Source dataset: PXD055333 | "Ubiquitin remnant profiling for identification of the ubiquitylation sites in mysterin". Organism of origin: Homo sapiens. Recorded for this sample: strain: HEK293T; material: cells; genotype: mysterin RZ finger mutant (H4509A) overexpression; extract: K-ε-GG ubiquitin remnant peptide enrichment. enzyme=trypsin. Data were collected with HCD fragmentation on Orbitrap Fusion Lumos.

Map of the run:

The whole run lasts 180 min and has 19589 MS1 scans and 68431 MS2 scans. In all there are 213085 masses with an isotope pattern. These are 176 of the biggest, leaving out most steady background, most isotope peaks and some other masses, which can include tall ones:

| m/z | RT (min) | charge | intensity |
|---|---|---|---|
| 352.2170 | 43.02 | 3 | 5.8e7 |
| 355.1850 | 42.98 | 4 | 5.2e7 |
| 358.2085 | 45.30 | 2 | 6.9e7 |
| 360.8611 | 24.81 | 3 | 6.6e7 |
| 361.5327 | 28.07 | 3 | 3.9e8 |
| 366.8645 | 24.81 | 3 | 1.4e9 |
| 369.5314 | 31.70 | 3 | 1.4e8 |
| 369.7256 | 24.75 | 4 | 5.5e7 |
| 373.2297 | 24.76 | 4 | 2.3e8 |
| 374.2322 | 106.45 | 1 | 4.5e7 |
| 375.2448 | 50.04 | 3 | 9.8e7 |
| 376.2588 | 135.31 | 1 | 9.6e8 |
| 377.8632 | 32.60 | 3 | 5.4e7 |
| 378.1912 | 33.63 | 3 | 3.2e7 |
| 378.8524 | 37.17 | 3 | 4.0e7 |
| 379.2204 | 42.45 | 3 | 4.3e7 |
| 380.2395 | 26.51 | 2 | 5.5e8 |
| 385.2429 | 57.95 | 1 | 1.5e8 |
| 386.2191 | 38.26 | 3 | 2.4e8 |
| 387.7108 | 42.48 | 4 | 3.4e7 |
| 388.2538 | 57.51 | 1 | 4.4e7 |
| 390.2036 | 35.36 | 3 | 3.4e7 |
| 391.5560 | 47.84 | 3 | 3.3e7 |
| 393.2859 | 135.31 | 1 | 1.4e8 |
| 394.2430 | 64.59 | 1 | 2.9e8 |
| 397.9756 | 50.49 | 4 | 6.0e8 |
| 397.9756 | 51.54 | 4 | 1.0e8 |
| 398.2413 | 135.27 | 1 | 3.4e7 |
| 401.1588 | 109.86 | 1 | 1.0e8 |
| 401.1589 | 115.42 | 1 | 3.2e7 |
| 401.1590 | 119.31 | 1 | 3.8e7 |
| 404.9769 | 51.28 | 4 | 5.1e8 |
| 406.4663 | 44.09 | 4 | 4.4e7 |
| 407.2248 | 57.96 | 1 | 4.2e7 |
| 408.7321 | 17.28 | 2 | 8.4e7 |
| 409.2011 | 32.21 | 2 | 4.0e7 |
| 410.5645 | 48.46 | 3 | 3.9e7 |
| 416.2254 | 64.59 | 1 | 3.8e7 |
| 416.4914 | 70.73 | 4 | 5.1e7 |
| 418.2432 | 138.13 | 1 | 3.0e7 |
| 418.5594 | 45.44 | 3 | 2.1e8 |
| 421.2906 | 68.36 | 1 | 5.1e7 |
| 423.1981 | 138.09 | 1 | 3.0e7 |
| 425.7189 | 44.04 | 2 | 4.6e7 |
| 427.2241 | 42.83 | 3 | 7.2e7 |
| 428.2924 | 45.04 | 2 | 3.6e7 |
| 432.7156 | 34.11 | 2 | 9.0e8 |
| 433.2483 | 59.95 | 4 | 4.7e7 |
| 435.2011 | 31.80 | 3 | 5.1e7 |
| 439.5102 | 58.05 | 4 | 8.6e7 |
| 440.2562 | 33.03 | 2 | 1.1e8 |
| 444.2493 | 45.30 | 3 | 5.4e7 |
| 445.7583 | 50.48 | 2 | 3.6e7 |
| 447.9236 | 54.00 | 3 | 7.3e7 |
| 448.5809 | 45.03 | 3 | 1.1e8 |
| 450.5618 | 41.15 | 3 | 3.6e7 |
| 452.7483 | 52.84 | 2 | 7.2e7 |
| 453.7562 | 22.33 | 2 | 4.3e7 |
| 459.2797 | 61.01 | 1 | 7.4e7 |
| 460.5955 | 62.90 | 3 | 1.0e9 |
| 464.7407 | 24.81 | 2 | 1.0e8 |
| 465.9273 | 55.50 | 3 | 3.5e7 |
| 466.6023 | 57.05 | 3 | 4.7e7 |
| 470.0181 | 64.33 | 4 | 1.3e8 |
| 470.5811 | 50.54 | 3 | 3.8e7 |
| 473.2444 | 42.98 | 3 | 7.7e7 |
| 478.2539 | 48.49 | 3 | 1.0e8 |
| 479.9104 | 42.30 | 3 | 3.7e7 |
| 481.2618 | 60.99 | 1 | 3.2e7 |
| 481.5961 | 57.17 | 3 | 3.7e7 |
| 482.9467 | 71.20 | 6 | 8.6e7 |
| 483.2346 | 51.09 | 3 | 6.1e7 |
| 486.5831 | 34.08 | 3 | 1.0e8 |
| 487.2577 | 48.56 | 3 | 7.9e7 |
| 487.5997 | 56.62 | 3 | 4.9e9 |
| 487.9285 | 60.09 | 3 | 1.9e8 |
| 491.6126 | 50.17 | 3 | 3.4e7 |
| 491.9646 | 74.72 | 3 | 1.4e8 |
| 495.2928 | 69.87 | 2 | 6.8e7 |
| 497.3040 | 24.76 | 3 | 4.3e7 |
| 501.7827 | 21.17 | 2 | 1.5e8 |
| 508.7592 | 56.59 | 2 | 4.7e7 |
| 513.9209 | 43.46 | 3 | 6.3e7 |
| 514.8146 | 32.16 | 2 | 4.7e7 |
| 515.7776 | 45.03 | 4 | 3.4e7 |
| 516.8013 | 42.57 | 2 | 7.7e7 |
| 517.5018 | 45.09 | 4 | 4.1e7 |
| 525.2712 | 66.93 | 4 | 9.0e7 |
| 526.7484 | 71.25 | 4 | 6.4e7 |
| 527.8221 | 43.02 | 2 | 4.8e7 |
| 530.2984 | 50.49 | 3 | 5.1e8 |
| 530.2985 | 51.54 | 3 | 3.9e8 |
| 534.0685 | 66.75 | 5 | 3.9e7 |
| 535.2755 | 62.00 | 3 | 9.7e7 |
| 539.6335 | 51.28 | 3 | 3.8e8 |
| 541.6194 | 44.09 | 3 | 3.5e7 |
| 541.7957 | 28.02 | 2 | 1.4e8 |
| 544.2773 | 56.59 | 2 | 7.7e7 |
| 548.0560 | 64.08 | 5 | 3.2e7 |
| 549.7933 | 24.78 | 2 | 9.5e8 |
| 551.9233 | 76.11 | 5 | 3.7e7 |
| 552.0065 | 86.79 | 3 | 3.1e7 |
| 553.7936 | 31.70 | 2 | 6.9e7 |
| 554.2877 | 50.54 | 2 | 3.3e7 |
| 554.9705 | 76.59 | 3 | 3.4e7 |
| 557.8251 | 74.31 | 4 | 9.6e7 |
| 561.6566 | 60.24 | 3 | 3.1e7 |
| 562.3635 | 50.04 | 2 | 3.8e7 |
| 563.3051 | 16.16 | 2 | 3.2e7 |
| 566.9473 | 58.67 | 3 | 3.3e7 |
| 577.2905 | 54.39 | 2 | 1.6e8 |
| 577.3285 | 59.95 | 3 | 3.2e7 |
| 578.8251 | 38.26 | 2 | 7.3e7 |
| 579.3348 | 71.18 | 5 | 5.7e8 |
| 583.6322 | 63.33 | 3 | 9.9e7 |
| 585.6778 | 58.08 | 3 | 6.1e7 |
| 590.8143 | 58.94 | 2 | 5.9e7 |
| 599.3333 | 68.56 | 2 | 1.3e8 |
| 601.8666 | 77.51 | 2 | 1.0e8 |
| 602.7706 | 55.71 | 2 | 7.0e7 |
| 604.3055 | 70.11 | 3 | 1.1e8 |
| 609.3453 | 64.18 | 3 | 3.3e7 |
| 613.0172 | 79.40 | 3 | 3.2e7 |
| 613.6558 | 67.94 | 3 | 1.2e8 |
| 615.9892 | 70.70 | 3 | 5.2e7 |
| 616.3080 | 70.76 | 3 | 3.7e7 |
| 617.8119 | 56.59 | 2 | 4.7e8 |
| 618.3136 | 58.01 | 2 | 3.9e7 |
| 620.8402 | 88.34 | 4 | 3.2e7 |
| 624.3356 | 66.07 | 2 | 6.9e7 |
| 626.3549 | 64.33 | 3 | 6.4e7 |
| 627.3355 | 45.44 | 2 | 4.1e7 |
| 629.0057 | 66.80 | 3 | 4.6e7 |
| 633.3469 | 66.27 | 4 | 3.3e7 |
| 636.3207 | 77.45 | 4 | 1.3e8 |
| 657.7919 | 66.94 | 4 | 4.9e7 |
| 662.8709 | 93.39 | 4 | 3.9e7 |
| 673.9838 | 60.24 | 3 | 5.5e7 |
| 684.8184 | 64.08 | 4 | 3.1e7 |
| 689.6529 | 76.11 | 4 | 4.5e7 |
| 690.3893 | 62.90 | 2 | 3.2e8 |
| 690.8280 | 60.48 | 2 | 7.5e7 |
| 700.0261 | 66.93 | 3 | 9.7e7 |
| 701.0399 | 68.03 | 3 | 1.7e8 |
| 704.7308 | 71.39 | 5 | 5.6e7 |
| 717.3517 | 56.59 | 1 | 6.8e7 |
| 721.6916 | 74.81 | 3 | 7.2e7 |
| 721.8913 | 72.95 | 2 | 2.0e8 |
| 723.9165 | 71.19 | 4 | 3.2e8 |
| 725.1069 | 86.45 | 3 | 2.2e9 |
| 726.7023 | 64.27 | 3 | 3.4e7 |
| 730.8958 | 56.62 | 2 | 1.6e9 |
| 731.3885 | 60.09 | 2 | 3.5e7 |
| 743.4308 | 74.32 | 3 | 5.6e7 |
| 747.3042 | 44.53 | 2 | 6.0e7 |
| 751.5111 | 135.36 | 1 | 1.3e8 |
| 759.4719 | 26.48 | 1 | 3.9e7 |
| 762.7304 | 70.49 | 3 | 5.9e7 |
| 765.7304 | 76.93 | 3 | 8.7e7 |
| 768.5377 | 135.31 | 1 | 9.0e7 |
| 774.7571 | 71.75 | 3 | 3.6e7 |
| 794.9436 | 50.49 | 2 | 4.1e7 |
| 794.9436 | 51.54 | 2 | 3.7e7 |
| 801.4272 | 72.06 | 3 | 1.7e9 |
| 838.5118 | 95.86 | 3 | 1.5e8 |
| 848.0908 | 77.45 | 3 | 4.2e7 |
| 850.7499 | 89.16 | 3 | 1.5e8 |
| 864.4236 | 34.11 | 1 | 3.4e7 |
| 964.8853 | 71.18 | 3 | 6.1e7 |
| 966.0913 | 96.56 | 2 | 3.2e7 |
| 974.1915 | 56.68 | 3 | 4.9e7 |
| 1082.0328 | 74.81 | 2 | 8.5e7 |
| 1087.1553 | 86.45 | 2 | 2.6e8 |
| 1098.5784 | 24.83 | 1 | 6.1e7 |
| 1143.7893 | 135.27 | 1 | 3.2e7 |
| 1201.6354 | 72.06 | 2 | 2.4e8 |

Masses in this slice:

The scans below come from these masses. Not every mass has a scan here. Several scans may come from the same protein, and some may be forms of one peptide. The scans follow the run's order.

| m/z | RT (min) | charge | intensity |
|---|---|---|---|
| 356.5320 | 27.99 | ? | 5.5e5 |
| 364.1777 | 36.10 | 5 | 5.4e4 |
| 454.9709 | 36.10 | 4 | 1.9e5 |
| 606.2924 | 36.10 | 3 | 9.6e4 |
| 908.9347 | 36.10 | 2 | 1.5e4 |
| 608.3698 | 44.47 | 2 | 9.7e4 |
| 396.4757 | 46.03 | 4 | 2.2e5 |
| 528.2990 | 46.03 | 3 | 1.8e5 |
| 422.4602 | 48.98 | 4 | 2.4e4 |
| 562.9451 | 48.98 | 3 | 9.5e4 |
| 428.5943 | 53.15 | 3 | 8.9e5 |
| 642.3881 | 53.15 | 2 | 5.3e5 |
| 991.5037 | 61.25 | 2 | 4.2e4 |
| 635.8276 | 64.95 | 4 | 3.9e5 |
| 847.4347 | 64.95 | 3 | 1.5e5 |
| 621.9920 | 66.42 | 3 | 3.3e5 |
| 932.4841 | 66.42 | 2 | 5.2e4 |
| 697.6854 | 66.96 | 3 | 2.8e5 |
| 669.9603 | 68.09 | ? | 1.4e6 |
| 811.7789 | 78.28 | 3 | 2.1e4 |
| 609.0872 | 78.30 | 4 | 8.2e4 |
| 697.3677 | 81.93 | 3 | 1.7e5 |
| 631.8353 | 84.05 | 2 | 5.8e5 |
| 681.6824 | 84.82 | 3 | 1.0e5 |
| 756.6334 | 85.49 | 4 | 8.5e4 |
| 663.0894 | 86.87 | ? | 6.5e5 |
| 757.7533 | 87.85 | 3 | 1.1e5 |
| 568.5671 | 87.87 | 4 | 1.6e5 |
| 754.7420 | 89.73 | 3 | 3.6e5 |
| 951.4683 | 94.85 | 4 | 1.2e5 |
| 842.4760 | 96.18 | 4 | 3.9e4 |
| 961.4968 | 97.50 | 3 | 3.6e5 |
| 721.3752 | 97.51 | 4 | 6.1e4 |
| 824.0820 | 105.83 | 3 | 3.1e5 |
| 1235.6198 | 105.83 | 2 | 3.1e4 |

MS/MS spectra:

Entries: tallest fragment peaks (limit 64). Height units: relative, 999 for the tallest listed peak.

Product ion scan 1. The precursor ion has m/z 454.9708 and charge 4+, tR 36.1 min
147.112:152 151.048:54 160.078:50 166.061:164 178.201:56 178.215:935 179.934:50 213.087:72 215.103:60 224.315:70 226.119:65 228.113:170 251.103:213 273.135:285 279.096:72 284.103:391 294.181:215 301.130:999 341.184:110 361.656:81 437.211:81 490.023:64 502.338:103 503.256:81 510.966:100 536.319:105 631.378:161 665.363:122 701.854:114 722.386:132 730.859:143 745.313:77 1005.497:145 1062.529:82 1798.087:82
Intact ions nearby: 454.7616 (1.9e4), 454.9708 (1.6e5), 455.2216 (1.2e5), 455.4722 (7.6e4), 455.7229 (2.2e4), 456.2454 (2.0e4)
Ions assigned: [(301.130, "b2"), (273.135, "a2"), (294.181, "y2"), (147.112, "y1"), (722.386, "y5"), (665.363, "y4"), (341.184, "internal PDK"), (536.319, "y3"), (1062.529, "y8")]
Peptide call: YHPDKNPNEGEK(gg)FK (secure, 99%)
Protein: DnaJ homolog subfamily A member 1 (DNAJA1, P31689)

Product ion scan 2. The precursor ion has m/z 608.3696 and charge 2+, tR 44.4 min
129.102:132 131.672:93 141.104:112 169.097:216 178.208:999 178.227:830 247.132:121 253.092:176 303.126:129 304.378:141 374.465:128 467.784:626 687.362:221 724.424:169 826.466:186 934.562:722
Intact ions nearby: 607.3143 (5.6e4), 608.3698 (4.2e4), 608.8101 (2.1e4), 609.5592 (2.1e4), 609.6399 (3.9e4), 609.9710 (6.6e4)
Ions assigned: [(934.562, "y7"), (467.784, "y7²⁺"), (169.097, "b2"), (724.424, "y5"), (141.104, "a2")]
Peptide call: APLPLGHIK(gg)R (probable, 90%)
Protein: Leukotriene A-4 hydrolase (LTA4H, P09960)

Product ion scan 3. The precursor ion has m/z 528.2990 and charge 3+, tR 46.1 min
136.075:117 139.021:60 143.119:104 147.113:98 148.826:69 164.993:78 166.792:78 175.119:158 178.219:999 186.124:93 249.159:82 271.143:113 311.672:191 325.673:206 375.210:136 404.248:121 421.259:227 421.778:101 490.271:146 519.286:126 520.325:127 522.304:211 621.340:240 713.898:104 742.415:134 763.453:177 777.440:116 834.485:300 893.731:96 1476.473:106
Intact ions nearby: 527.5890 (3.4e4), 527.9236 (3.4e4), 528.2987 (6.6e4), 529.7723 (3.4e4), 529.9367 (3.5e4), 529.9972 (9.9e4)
Ions assigned: [(834.485, "y7"), (621.340, "y12²⁺"), (522.304, "y4"), (325.673, "b6²⁺"), (763.453, "y6"), (175.119, "y1"), (375.210, "b7²⁺"), (742.415, "y13²⁺"), (136.075, "Y immonium")]
Peptide call: VK(gg)GGGHVAQIYAIR (secure, 99%)
Protein: Small ribosomal subunit protein uS9 (RPS16, P62249)

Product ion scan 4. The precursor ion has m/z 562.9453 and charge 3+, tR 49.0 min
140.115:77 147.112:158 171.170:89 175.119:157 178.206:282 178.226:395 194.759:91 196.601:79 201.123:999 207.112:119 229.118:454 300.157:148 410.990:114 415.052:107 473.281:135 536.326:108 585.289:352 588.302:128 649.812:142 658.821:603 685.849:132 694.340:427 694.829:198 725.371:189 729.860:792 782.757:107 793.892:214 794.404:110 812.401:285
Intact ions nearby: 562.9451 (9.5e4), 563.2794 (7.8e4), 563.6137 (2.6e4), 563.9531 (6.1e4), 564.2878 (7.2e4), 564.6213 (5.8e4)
Ions assigned: [(201.123, "a2"), (729.860, "y12²⁺"), (658.821, "y10²⁺"), (229.118, "b2"), (694.340, "y11²⁺"), (585.289, "y9²⁺"), (812.401, "y7"), (725.371, "y6"), (175.119, "y1"), (300.157, "b3"), (649.812, "y10-H2O²⁺"), (473.281, "y4")]
Peptide call: DLAAFDK(gg)SHDQAVR (secure, 99%)
Protein: Leukotriene A-4 hydrolase (LTA4H, P09960)

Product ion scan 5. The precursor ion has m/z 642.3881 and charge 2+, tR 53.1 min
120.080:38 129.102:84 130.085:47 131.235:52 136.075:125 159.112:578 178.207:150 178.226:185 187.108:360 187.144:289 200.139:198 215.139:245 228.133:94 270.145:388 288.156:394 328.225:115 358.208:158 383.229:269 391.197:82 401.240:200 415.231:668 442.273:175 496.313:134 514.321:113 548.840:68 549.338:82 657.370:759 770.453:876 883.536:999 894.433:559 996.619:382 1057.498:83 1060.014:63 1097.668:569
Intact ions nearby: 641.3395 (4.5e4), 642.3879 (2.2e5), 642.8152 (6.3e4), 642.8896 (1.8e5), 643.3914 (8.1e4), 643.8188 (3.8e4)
Ions assigned: [(883.536, "y7"), (770.453, "y6"), (657.370, "y5"), (415.231, "y4"), (159.112, "a2"), (1097.668, "y9"), (288.156, "b3"), (270.145, "b3-H2O"), (996.619, "y8"), (187.108, "b2"), (187.144, "internal TL-CO"), (383.229, "b4-H2O"), (215.139, "internal TL"), (401.240, "b4"), (442.273, "y7²⁺"), (358.208, "y3"), (496.313, "b5-H2O"), (328.225, "internal TLL"), (514.321, "b5"), (129.102, "y1-H2O"), (549.338, "y9²⁺"), (130.085, "y1-NH3")]
Peptide call: SVTLLIK(gg)GPNK (secure, 99%)
Protein: T-complex protein 1 subunit zeta (CCT6A, P40227)

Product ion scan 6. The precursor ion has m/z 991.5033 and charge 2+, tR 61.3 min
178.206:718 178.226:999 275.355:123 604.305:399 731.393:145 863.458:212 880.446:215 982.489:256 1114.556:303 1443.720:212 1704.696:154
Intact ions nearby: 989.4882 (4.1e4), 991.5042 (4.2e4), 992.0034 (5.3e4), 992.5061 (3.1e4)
Ions assigned: [(604.305, "y6"), (1114.556, "y10"), (982.489, "precursor-H2O²⁺"), (880.446, "y8"), (1443.720, "y12")]
Peptide call: QEPIASK(gg)SFLYPGSSTR (probable, 90%)
Protein: Denticleless protein homolog (DTL, Q9NZJ0)

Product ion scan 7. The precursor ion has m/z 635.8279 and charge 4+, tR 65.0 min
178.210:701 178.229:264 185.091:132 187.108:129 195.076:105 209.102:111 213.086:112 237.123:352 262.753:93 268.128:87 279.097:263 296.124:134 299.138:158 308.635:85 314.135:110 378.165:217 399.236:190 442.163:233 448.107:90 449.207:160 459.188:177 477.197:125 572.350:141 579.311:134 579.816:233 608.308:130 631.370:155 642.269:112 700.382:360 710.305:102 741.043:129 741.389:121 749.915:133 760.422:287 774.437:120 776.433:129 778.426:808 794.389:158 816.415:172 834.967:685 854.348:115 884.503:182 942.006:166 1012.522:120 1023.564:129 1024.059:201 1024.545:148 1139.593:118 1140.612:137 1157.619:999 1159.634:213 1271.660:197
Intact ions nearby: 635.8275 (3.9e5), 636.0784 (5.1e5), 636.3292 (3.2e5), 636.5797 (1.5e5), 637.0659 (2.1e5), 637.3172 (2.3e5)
Ions assigned: [(1157.619, "y10"), (778.426, "y13²⁺"), (834.967, "y14²⁺"), (700.382, "y11²⁺"), (279.097, "internal YD"), (442.163, "internal YYD"), (378.165, "internal YDV"), (399.236, "internal GVK(gg)"), (884.503, "y15²⁺"), (579.311, "y10²⁺"), (749.915, "y12²⁺"), (477.197, "b4-H2O"), (774.437, "y6"), (213.086, "b2-H2O"), (314.135, "b3-H2O")]
Peptide call: ETTYYDVLGVK(gg)PNATQEELKK (probable, 90%)
Protein: DnaJ homolog subfamily A member 1 (DNAJA1, P31689)

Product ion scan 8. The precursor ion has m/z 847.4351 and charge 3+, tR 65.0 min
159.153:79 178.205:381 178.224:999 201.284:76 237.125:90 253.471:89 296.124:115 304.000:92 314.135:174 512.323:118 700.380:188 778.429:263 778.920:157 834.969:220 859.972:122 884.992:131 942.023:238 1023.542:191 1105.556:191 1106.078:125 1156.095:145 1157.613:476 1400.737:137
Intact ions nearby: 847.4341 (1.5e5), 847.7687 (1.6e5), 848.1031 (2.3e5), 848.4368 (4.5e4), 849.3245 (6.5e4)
The same neutral mass as scan 7, at another charge and at about the same time. The peaks in common include scan 7's y10, y11²⁺, y13²⁺ and y14²⁺.
Ions assigned: [(1157.613, "y10"), (778.429, "y13²⁺"), (942.023, "y16²⁺"), (834.969, "y14²⁺"), (1023.542, "y17²⁺"), (700.380, "y11²⁺"), (314.135, "b3-H2O"), (512.323, "internal LGVK(gg)")]
Peptide call: ETTYYDVLGVK(gg)PNATQEELKK (probable, 90%)
Protein: DnaJ homolog subfamily A member 1 (DNAJA1, P31689)

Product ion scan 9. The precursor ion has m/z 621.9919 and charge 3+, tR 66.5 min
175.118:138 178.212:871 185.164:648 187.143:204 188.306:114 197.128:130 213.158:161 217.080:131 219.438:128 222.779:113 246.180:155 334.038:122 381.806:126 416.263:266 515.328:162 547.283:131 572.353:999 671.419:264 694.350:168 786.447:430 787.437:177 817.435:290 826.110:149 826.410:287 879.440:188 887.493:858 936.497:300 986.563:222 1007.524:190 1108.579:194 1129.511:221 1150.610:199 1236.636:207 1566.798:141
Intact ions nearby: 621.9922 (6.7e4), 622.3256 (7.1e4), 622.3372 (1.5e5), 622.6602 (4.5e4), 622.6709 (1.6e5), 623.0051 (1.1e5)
Ions assigned: [(185.164, "a2"), (936.497, "y6"), (826.410, "y14²⁺"), (1236.636, "y9"), (1108.579, "y8"), (1007.524, "y7"), (694.350, "y5"), (213.158, "b2"), (246.180, "y2"), (547.283, "y4")]
Peptide call: LVTAAGDQTAK(gg)FWDVK (secure, 99%)
Protein: Denticleless protein homolog (DTL, Q9NZJ0)

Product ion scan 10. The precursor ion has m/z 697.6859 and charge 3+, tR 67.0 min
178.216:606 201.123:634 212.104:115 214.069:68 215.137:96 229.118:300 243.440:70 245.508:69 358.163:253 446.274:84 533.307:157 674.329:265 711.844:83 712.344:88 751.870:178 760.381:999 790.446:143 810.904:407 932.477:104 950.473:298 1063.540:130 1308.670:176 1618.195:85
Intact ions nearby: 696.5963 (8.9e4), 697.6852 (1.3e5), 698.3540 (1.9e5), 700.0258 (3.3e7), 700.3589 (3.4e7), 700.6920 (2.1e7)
Ions assigned: [(760.381, "y14²⁺"), (201.123, "a2"), (810.904, "y15²⁺"), (229.118, "b2"), (950.473, "y8"), (358.163, "b3"), (751.870, "y14-NH3²⁺"), (1308.670, "y12"), (533.307, "y4"), (790.446, "y7"), (1063.540, "y9"), (212.104, "internal PN"), (932.477, "y8-H2O"), (215.137, "internal LT"), (712.344, "y13²⁺+i"), (446.274, "y3"), (711.844, "y13²⁺")]
Peptide call: DLELTPNSGTLC(cam)GSLSGK(gg)K (probable, 95%)
Protein: MAGUK p55 subfamily member 2 (MPP2, Q14168)

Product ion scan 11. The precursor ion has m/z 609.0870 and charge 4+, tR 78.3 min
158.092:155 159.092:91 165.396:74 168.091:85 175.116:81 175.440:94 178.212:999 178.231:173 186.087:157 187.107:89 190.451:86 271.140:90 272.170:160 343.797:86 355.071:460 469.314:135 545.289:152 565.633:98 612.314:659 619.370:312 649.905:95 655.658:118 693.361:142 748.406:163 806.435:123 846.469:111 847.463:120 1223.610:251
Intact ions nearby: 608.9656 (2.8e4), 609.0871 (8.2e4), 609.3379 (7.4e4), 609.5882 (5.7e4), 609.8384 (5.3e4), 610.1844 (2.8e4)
Ions assigned: [(612.314, "y10²⁺"), (619.370, "y5"), (1223.610, "y10"), (748.406, "y6"), (272.170, "y2"), (186.087, "b2"), (158.092, "a2"), (469.314, "internal ILK(gg)"), (846.469, "y13²⁺"), (175.116, "y1")]
Peptide call: NASGSVILK(gg)ILPSYQEPHLPR (probable, 90%)
Protein: MAGUK p55 subfamily member 2 (MPP2, Q14168)

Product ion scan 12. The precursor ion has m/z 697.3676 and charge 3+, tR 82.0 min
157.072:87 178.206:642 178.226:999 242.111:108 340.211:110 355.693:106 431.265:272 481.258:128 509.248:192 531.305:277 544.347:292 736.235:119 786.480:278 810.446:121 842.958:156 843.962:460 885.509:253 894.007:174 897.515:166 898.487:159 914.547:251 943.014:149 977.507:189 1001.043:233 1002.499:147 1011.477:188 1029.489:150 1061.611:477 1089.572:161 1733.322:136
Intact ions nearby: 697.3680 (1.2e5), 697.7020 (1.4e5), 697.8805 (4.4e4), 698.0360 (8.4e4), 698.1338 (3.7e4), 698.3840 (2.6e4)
Ions assigned: [(1061.611, "y8"), (531.305, "y8²⁺"), (431.265, "y6²⁺"), (1011.477, "b9-H2O"), (1029.489, "b9")]
Peptide call: EATQPEPIYAESTKRK(gg)K (outside chance, 30%) / EATQPEPIYAESTK(gg)RKK (outside chance, 25%)
Protein: Inactive tyrosine-protein kinase PRAG1 (PRAG1, Q86YV5), if the peptide is right

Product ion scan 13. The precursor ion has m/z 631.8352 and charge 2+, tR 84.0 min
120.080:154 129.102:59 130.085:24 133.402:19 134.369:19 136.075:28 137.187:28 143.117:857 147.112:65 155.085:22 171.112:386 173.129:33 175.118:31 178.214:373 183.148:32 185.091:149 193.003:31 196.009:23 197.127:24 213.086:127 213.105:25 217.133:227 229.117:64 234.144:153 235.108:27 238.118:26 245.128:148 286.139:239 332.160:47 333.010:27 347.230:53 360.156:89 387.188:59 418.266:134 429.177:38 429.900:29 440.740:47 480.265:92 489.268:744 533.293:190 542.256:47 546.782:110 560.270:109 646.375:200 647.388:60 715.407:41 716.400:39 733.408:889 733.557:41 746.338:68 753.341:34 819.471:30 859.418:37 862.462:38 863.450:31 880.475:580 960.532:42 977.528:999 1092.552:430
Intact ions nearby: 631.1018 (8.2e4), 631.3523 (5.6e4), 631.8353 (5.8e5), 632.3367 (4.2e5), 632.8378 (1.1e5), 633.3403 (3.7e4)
Ions assigned: [(977.528, "y9"), (733.408, "y7"), (143.117, "a2"), (489.268, "y9²⁺"), (880.475, "y8"), (1092.552, "y10"), (171.112, "b2"), (286.139, "b3"), (217.133, "internal PF-CO"), (646.375, "y6"), (533.293, "y5"), (120.080, "F immonium"), (234.144, "y2"), (185.091, "internal DP-CO"), (245.128, "internal PF"), (418.266, "y4"), (213.086, "internal DP"), (546.782, "y10²⁺"), (560.270, "internal PFSLD"), (480.265, "y9-H2O²⁺"), (360.156, "internal DPF"), (147.112, "y1"), (229.117, "internal ID"), (129.102, "y1-H2O"), (387.188, "internal SLDA"), (347.230, "y3"), (332.160, "internal PFS"), (440.740, "y8²⁺"), (862.462, "y8-H2O"), (863.450, "y8-NH3"), (235.108, "internal FS"), (130.085, "y1-NH3")]
Peptide call: GIDPFSLDALSK (secure, 99%)
Protein: T-complex protein 1 subunit zeta (CCT6A, P40227)

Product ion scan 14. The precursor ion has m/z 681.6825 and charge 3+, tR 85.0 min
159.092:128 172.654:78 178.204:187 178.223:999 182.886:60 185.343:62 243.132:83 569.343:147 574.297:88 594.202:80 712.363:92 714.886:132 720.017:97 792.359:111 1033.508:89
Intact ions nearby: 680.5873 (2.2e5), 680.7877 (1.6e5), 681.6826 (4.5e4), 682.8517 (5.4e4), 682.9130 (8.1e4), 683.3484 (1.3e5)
Ions assigned: [(714.886, "y12²⁺"), (159.092, "W immonium"), (792.359, "y7"), (574.297, "y9²⁺")]
Peptide call: WEDAIPLALK(gg)MATEQGR (uncertain, 60%)
Protein: Leukotriene A-4 hydrolase (LTA4H, P09960), if the peptide is right

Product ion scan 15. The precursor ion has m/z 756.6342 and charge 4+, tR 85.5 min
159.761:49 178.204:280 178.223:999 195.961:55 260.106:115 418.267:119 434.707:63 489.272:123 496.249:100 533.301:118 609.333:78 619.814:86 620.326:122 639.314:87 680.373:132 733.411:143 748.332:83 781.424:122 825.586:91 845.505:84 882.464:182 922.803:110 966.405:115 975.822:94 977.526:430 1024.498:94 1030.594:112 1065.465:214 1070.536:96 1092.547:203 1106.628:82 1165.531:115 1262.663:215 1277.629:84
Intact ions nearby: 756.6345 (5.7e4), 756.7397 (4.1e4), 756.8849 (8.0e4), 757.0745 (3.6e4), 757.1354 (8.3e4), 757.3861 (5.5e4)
Compared with scan 13, this peptide measures about 1760.85 Da heavier. Recurring here: that scan's y4, y5, y7, y9, y9²⁺ and y10.
Ions assigned: [(977.526, "y9"), (1262.663, "y12"), (1065.465, "b10"), (1092.547, "y10"), (733.411, "y7"), (489.272, "y9²⁺"), (418.267, "y4"), (533.301, "y5"), (260.106, "b2"), (966.405, "b9"), (639.314, "b12²⁺"), (1277.629, "b12")]
Peptide call: VC(cam)GDSDKGFVVINQK(gg)GIDPFSLDALSK (probable, 90%)
Protein: T-complex protein 1 subunit zeta (CCT6A, P40227)

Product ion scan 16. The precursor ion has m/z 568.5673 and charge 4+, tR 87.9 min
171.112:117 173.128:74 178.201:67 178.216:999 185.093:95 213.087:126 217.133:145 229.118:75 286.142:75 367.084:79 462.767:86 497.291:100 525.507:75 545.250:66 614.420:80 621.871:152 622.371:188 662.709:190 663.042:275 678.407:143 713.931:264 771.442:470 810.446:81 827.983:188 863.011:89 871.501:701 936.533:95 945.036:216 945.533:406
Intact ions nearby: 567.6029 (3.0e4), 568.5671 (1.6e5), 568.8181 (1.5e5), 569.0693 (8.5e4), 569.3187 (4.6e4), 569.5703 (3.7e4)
Compared with scan 13, this peptide measures about 1008.58 Da heavier. The peaks in common include scan 13's b2 and b3. Shifted by that mass, divided by the ion's charge: scan 13's y8²⁺ to 945.036 (y16²⁺ here).
Ions assigned: [(871.501, "y15²⁺"), (771.442, "y13²⁺"), (945.533, "y16²⁺+i"), (663.042, "y17³⁺+i"), (713.931, "y12²⁺"), (945.036, "y16²⁺"), (662.709, "y17³⁺"), (622.371, "y10²⁺+i"), (827.983, "y14²⁺"), (621.871, "y10²⁺"), (678.407, "y11²⁺"), (213.087, "internal DP"), (171.112, "b2"), (936.533, "y16-NH3²⁺"), (185.093, "internal DP-CO"), (614.420, "y5"), (229.118, "internal ID"), (286.142, "b3")]
Peptide call: GIDPFSLDALSK(gg)EGIVALRR (secure, 99%)
Protein: T-complex protein 1 subunit zeta (CCT6A, P40227)

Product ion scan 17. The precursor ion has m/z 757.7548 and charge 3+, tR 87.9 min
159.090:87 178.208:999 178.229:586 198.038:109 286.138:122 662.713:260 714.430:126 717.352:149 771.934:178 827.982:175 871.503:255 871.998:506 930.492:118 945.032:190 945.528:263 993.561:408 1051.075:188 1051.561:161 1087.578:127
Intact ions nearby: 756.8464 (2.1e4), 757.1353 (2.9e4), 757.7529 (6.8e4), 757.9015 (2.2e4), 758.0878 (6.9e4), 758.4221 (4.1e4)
The same neutral mass as scan 16, at another charge and at about the same time. The peaks in common include scan 16's b3, y14²⁺, y15²⁺, y16²⁺ and y17³⁺.
Ions assigned: [(871.998, "y15²⁺+i"), (993.561, "y17²⁺"), (945.528, "y16²⁺+i"), (662.713, "y17³⁺"), (871.503, "y15²⁺"), (945.032, "y16²⁺"), (1051.075, "y18²⁺"), (827.982, "y14²⁺"), (286.138, "b3")]
Peptide call: GIDPFSLDALSK(gg)EGIVALRR (probable, 90%)
Protein: T-complex protein 1 subunit zeta (CCT6A, P40227)

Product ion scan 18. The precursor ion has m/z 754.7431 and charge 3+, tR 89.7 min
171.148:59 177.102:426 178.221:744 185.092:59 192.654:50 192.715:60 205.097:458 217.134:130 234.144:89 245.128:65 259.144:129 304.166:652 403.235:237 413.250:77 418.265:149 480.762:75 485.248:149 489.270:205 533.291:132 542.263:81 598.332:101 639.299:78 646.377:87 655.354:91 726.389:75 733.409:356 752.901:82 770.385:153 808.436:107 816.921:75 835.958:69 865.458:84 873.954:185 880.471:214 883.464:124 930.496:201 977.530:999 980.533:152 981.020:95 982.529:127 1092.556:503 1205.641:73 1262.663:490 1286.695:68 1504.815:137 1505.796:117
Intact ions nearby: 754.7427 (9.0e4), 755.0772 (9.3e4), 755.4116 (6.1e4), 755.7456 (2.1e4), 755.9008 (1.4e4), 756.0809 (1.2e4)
Relative to scan 15, this peptide measures about 761.30 Da lighter. Shared peaks include that scan's y4, y5, y7, y9, y9²⁺, y10 and y12. Shifted by that mass: scan 15's b10 to 304.166 (b3 here).
Ions assigned: [(977.530, "y9"), (304.166, "b3"), (1092.556, "y10"), (1262.663, "y12"), (205.097, "b2"), (177.102, "a2"), (733.409, "y7"), (403.235, "b4"), (880.471, "y8"), (489.270, "y9²⁺"), (930.496, "y16²⁺"), (873.954, "y15²⁺"), (418.265, "y4"), (485.248, "internal NQK(gg)"), (533.291, "y5"), (217.134, "internal PF-CO"), (598.332, "internal INQK(gg)"), (234.144, "y2"), (646.377, "y6"), (865.458, "b15²⁺"), (752.901, "y13²⁺"), (413.250, "internal K(gg)GI"), (1205.641, "y11"), (245.128, "internal PF")]
Peptide call: GFVVINQK(gg)GIDPFSLDALSK (secure, 99%)
Protein: T-complex protein 1 subunit zeta (CCT6A, P40227)

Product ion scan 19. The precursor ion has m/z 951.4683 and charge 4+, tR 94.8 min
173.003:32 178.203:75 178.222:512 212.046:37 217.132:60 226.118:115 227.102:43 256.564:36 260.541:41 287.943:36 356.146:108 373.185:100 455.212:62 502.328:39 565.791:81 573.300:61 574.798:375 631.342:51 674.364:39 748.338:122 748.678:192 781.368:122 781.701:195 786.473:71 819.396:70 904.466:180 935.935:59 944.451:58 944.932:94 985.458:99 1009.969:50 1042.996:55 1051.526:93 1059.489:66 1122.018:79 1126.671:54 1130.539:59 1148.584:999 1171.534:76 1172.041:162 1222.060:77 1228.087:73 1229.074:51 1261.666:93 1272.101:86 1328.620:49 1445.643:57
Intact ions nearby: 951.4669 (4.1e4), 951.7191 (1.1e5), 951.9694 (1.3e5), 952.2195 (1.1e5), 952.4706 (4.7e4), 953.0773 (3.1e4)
Ions assigned: [(1148.584, "y10"), (574.798, "y10²⁺"), (904.466, "y8"), (356.146, "internal PEE"), (373.185, "internal PQF"), (1051.526, "y9"), (1261.666, "y11"), (565.791, "y10-H2O²⁺"), (1222.060, "b20²⁺"), (455.212, "internal PEEV"), (573.300, "b5"), (631.342, "y11²⁺"), (674.364, "y6"), (502.328, "y4")]
Peptide call: LSPQFPNEEDSFHK(gg)FVAPEEVLPFTEGDILEK (probable, 90%)
Protein: Translation initiation factor eIF2B subunit beta (EIF2B2, P49770)

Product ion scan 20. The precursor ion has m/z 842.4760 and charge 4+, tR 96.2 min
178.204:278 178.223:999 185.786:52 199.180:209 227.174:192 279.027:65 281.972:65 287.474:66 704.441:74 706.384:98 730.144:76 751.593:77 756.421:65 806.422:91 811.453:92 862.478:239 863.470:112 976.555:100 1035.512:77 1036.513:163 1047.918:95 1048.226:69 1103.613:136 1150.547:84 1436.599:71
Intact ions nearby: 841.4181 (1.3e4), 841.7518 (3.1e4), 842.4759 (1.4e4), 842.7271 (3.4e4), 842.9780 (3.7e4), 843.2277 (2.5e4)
Ions assigned: [(862.478, "y8"), (199.180, "a2"), (227.174, "b2"), (1103.613, "y10"), (706.384, "y6")]
Peptide call: LLLETC(cam)QNELKPGSVLLLK(gg)QIGVFSPSLR (uncertain, 40%) / LLLETC(cam)QNELK(gg)PGSVLLLKQIGVFSPSLR (outside chance, 15%)
Protein: Homologous recombination OB-fold protein (HROB, Q8N3J3), if the peptide is right

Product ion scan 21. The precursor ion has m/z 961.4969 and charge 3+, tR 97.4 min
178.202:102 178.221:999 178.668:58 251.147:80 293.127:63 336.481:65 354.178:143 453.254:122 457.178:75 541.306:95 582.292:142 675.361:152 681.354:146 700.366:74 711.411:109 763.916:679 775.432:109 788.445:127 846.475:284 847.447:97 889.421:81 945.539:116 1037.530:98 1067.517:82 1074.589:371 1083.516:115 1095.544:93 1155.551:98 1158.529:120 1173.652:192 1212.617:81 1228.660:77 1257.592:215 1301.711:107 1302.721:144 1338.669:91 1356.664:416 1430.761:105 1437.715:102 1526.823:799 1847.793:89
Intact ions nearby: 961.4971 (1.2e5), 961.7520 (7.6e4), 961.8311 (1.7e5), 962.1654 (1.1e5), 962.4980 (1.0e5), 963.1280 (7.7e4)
Ions assigned: [(1526.823, "y16"), (763.916, "y16²⁺"), (1356.664, "b12"), (1074.589, "y10"), (846.475, "y8"), (1257.592, "b11"), (1173.652, "y11"), (1302.721, "y13+i"), (354.178, "internal PGAGA"), (1158.529, "b10"), (945.539, "y9"), (711.411, "b6"), (775.432, "y7"), (1301.711, "y13"), (1155.551, "b23²⁺"), (541.306, "internal K(gg)NAI"), (1338.669, "b12-H2O")]
Peptide call: AVK(gg)NAIDDGC(cam)VVPGAGAVEVAMAEALIK (probable, 90%)
Protein: T-complex protein 1 subunit zeta (CCT6A, P40227)

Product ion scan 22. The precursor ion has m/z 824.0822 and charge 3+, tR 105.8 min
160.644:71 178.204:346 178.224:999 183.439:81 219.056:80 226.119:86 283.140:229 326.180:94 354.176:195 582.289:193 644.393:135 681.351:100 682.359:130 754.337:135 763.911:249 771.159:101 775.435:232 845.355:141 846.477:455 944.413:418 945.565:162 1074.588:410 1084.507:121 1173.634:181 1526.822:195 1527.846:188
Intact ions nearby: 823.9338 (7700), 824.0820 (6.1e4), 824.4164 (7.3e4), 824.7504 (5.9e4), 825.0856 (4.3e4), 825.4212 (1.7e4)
Relative to scan 21, this peptide measures about 412.24 Da lighter. Recurring here: scan 21's y7, y8, y10, y11, y16 and y16²⁺. Moved by the same mass: scan 21's b11 to 845.355 (b8 here), b12 to 944.413 (b9 here).
Ions assigned: [(846.477, "y8"), (944.413, "b9"), (1074.588, "y10"), (763.911, "y16²⁺"), (775.435, "y7"), (283.140, "internal PGAG"), (354.176, "internal PGAGA"), (1526.822, "y16"), (1173.634, "y11"), (845.355, "b8"), (644.393, "y6"), (226.119, "internal PGA")]
Peptide call: NAIDDGC(cam)VVPGAGAVEVAMAEALIK (probable, 90%)
Protein: T-complex protein 1 subunit zeta (CCT6A, P40227)

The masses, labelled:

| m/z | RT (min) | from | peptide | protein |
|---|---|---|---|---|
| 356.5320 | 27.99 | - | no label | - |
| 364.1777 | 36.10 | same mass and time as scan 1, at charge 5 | YHPDKNPNEGEK(gg)FK | DNAJA1 |
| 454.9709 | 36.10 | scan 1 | YHPDKNPNEGEK(gg)FK | DNAJA1 |
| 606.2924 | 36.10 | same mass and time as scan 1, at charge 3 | YHPDKNPNEGEK(gg)FK | DNAJA1 |
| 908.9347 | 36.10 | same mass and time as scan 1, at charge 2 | YHPDKNPNEGEK(gg)FK | DNAJA1 |
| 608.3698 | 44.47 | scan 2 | APLPLGHIK(gg)R | LTA4H |
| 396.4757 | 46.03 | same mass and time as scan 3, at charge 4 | VK(gg)GGGHVAQIYAIR | RPS16 |
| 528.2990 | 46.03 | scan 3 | VK(gg)GGGHVAQIYAIR | RPS16 |
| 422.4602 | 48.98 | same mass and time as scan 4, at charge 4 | DLAAFDK(gg)SHDQAVR | LTA4H |
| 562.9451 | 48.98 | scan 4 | DLAAFDK(gg)SHDQAVR | LTA4H |
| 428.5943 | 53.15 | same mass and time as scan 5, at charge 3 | SVTLLIK(gg)GPNK | CCT6A |
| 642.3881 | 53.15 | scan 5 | SVTLLIK(gg)GPNK | CCT6A |
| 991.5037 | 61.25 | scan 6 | QEPIASK(gg)SFLYPGSSTR | DTL |
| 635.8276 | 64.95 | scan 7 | ETTYYDVLGVK(gg)PNATQEELKK | DNAJA1 |
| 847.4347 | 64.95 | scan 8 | ETTYYDVLGVK(gg)PNATQEELKK | DNAJA1 |
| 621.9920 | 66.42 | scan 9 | LVTAAGDQTAK(gg)FWDVK | DTL |
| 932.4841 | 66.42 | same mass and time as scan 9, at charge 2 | LVTAAGDQTAK(gg)FWDVK | DTL |
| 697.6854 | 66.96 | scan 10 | DLELTPNSGTLC(cam)GSLSGK(gg)K | MPP2 |
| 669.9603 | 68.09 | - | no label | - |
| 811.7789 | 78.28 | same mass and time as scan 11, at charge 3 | NASGSVILK(gg)ILPSYQEPHLPR | MPP2 |
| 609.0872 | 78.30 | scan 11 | NASGSVILK(gg)ILPSYQEPHLPR | MPP2 |
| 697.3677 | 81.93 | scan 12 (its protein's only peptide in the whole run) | EATQPEPIYAESTKRK(gg)K (only a guess) | PRAG1, if the peptide is right (rests on one peptide) |
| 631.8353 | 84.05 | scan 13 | GIDPFSLDALSK | CCT6A |
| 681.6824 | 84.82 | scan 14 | WEDAIPLALK(gg)MATEQGR (uncertain) | LTA4H, if the peptide is right |
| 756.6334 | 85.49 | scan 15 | VC(cam)GDSDKGFVVINQK(gg)GIDPFSLDALSK | CCT6A |
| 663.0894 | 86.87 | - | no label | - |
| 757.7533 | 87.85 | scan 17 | GIDPFSLDALSK(gg)EGIVALRR | CCT6A |
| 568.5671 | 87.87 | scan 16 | GIDPFSLDALSK(gg)EGIVALRR | CCT6A |
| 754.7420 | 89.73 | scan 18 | GFVVINQK(gg)GIDPFSLDALSK | CCT6A |
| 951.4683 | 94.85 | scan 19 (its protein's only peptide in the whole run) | LSPQFPNEEDSFHK(gg)FVAPEEVLPFTEGDILEK | EIF2B2 (rests on one peptide) |
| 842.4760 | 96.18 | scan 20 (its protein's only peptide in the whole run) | LLLETC(cam)QNELKPGSVLLLK(gg)QIGVFSPSLR (only a guess) | HROB, if the peptide is right (rests on one peptide) |
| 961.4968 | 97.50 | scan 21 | AVK(gg)NAIDDGC(cam)VVPGAGAVEVAMAEALIK | CCT6A |
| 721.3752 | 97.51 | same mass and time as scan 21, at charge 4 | AVK(gg)NAIDDGC(cam)VVPGAGAVEVAMAEALIK | CCT6A |
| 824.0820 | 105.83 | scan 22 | NAIDDGC(cam)VVPGAGAVEVAMAEALIK | CCT6A |
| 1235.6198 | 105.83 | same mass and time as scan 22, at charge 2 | NAIDDGC(cam)VVPGAGAVEVAMAEALIK | CCT6A |

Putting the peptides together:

- Scans 1, 7 and 8: 2 peptides of DnaJ homolog subfamily A member 1 (DNAJA1, P31689). These scans cover residues 4-24 and 33-46 of its 397 residues.
- Scans 2 and 4: 2 peptides of Leukotriene A-4 hydrolase (LTA4H, P09960). These scans cover residues 511-520 and 574-587 of its 611 residues. Scan 14 may belong here too.
- Scans 5, 13, 15, 16, 17, 18, 21 and 22: 7 peptides of T-complex protein 1 subunit zeta (CCT6A, P40227). These scans cover residues 281-315, 371-381 and 397-424 of its 531 residues.
- Scans 6 and 9: 2 peptides of Denticleless protein homolog (DTL, Q9NZJ0). These scans cover residues 113-128 and 254-270 of its 730 residues.
- Scans 10 and 11: 2 peptides of MAGUK p55 subfamily member 2 (MPP2, Q14168). These scans cover residues 230-250 and 323-341 of its 576 residues.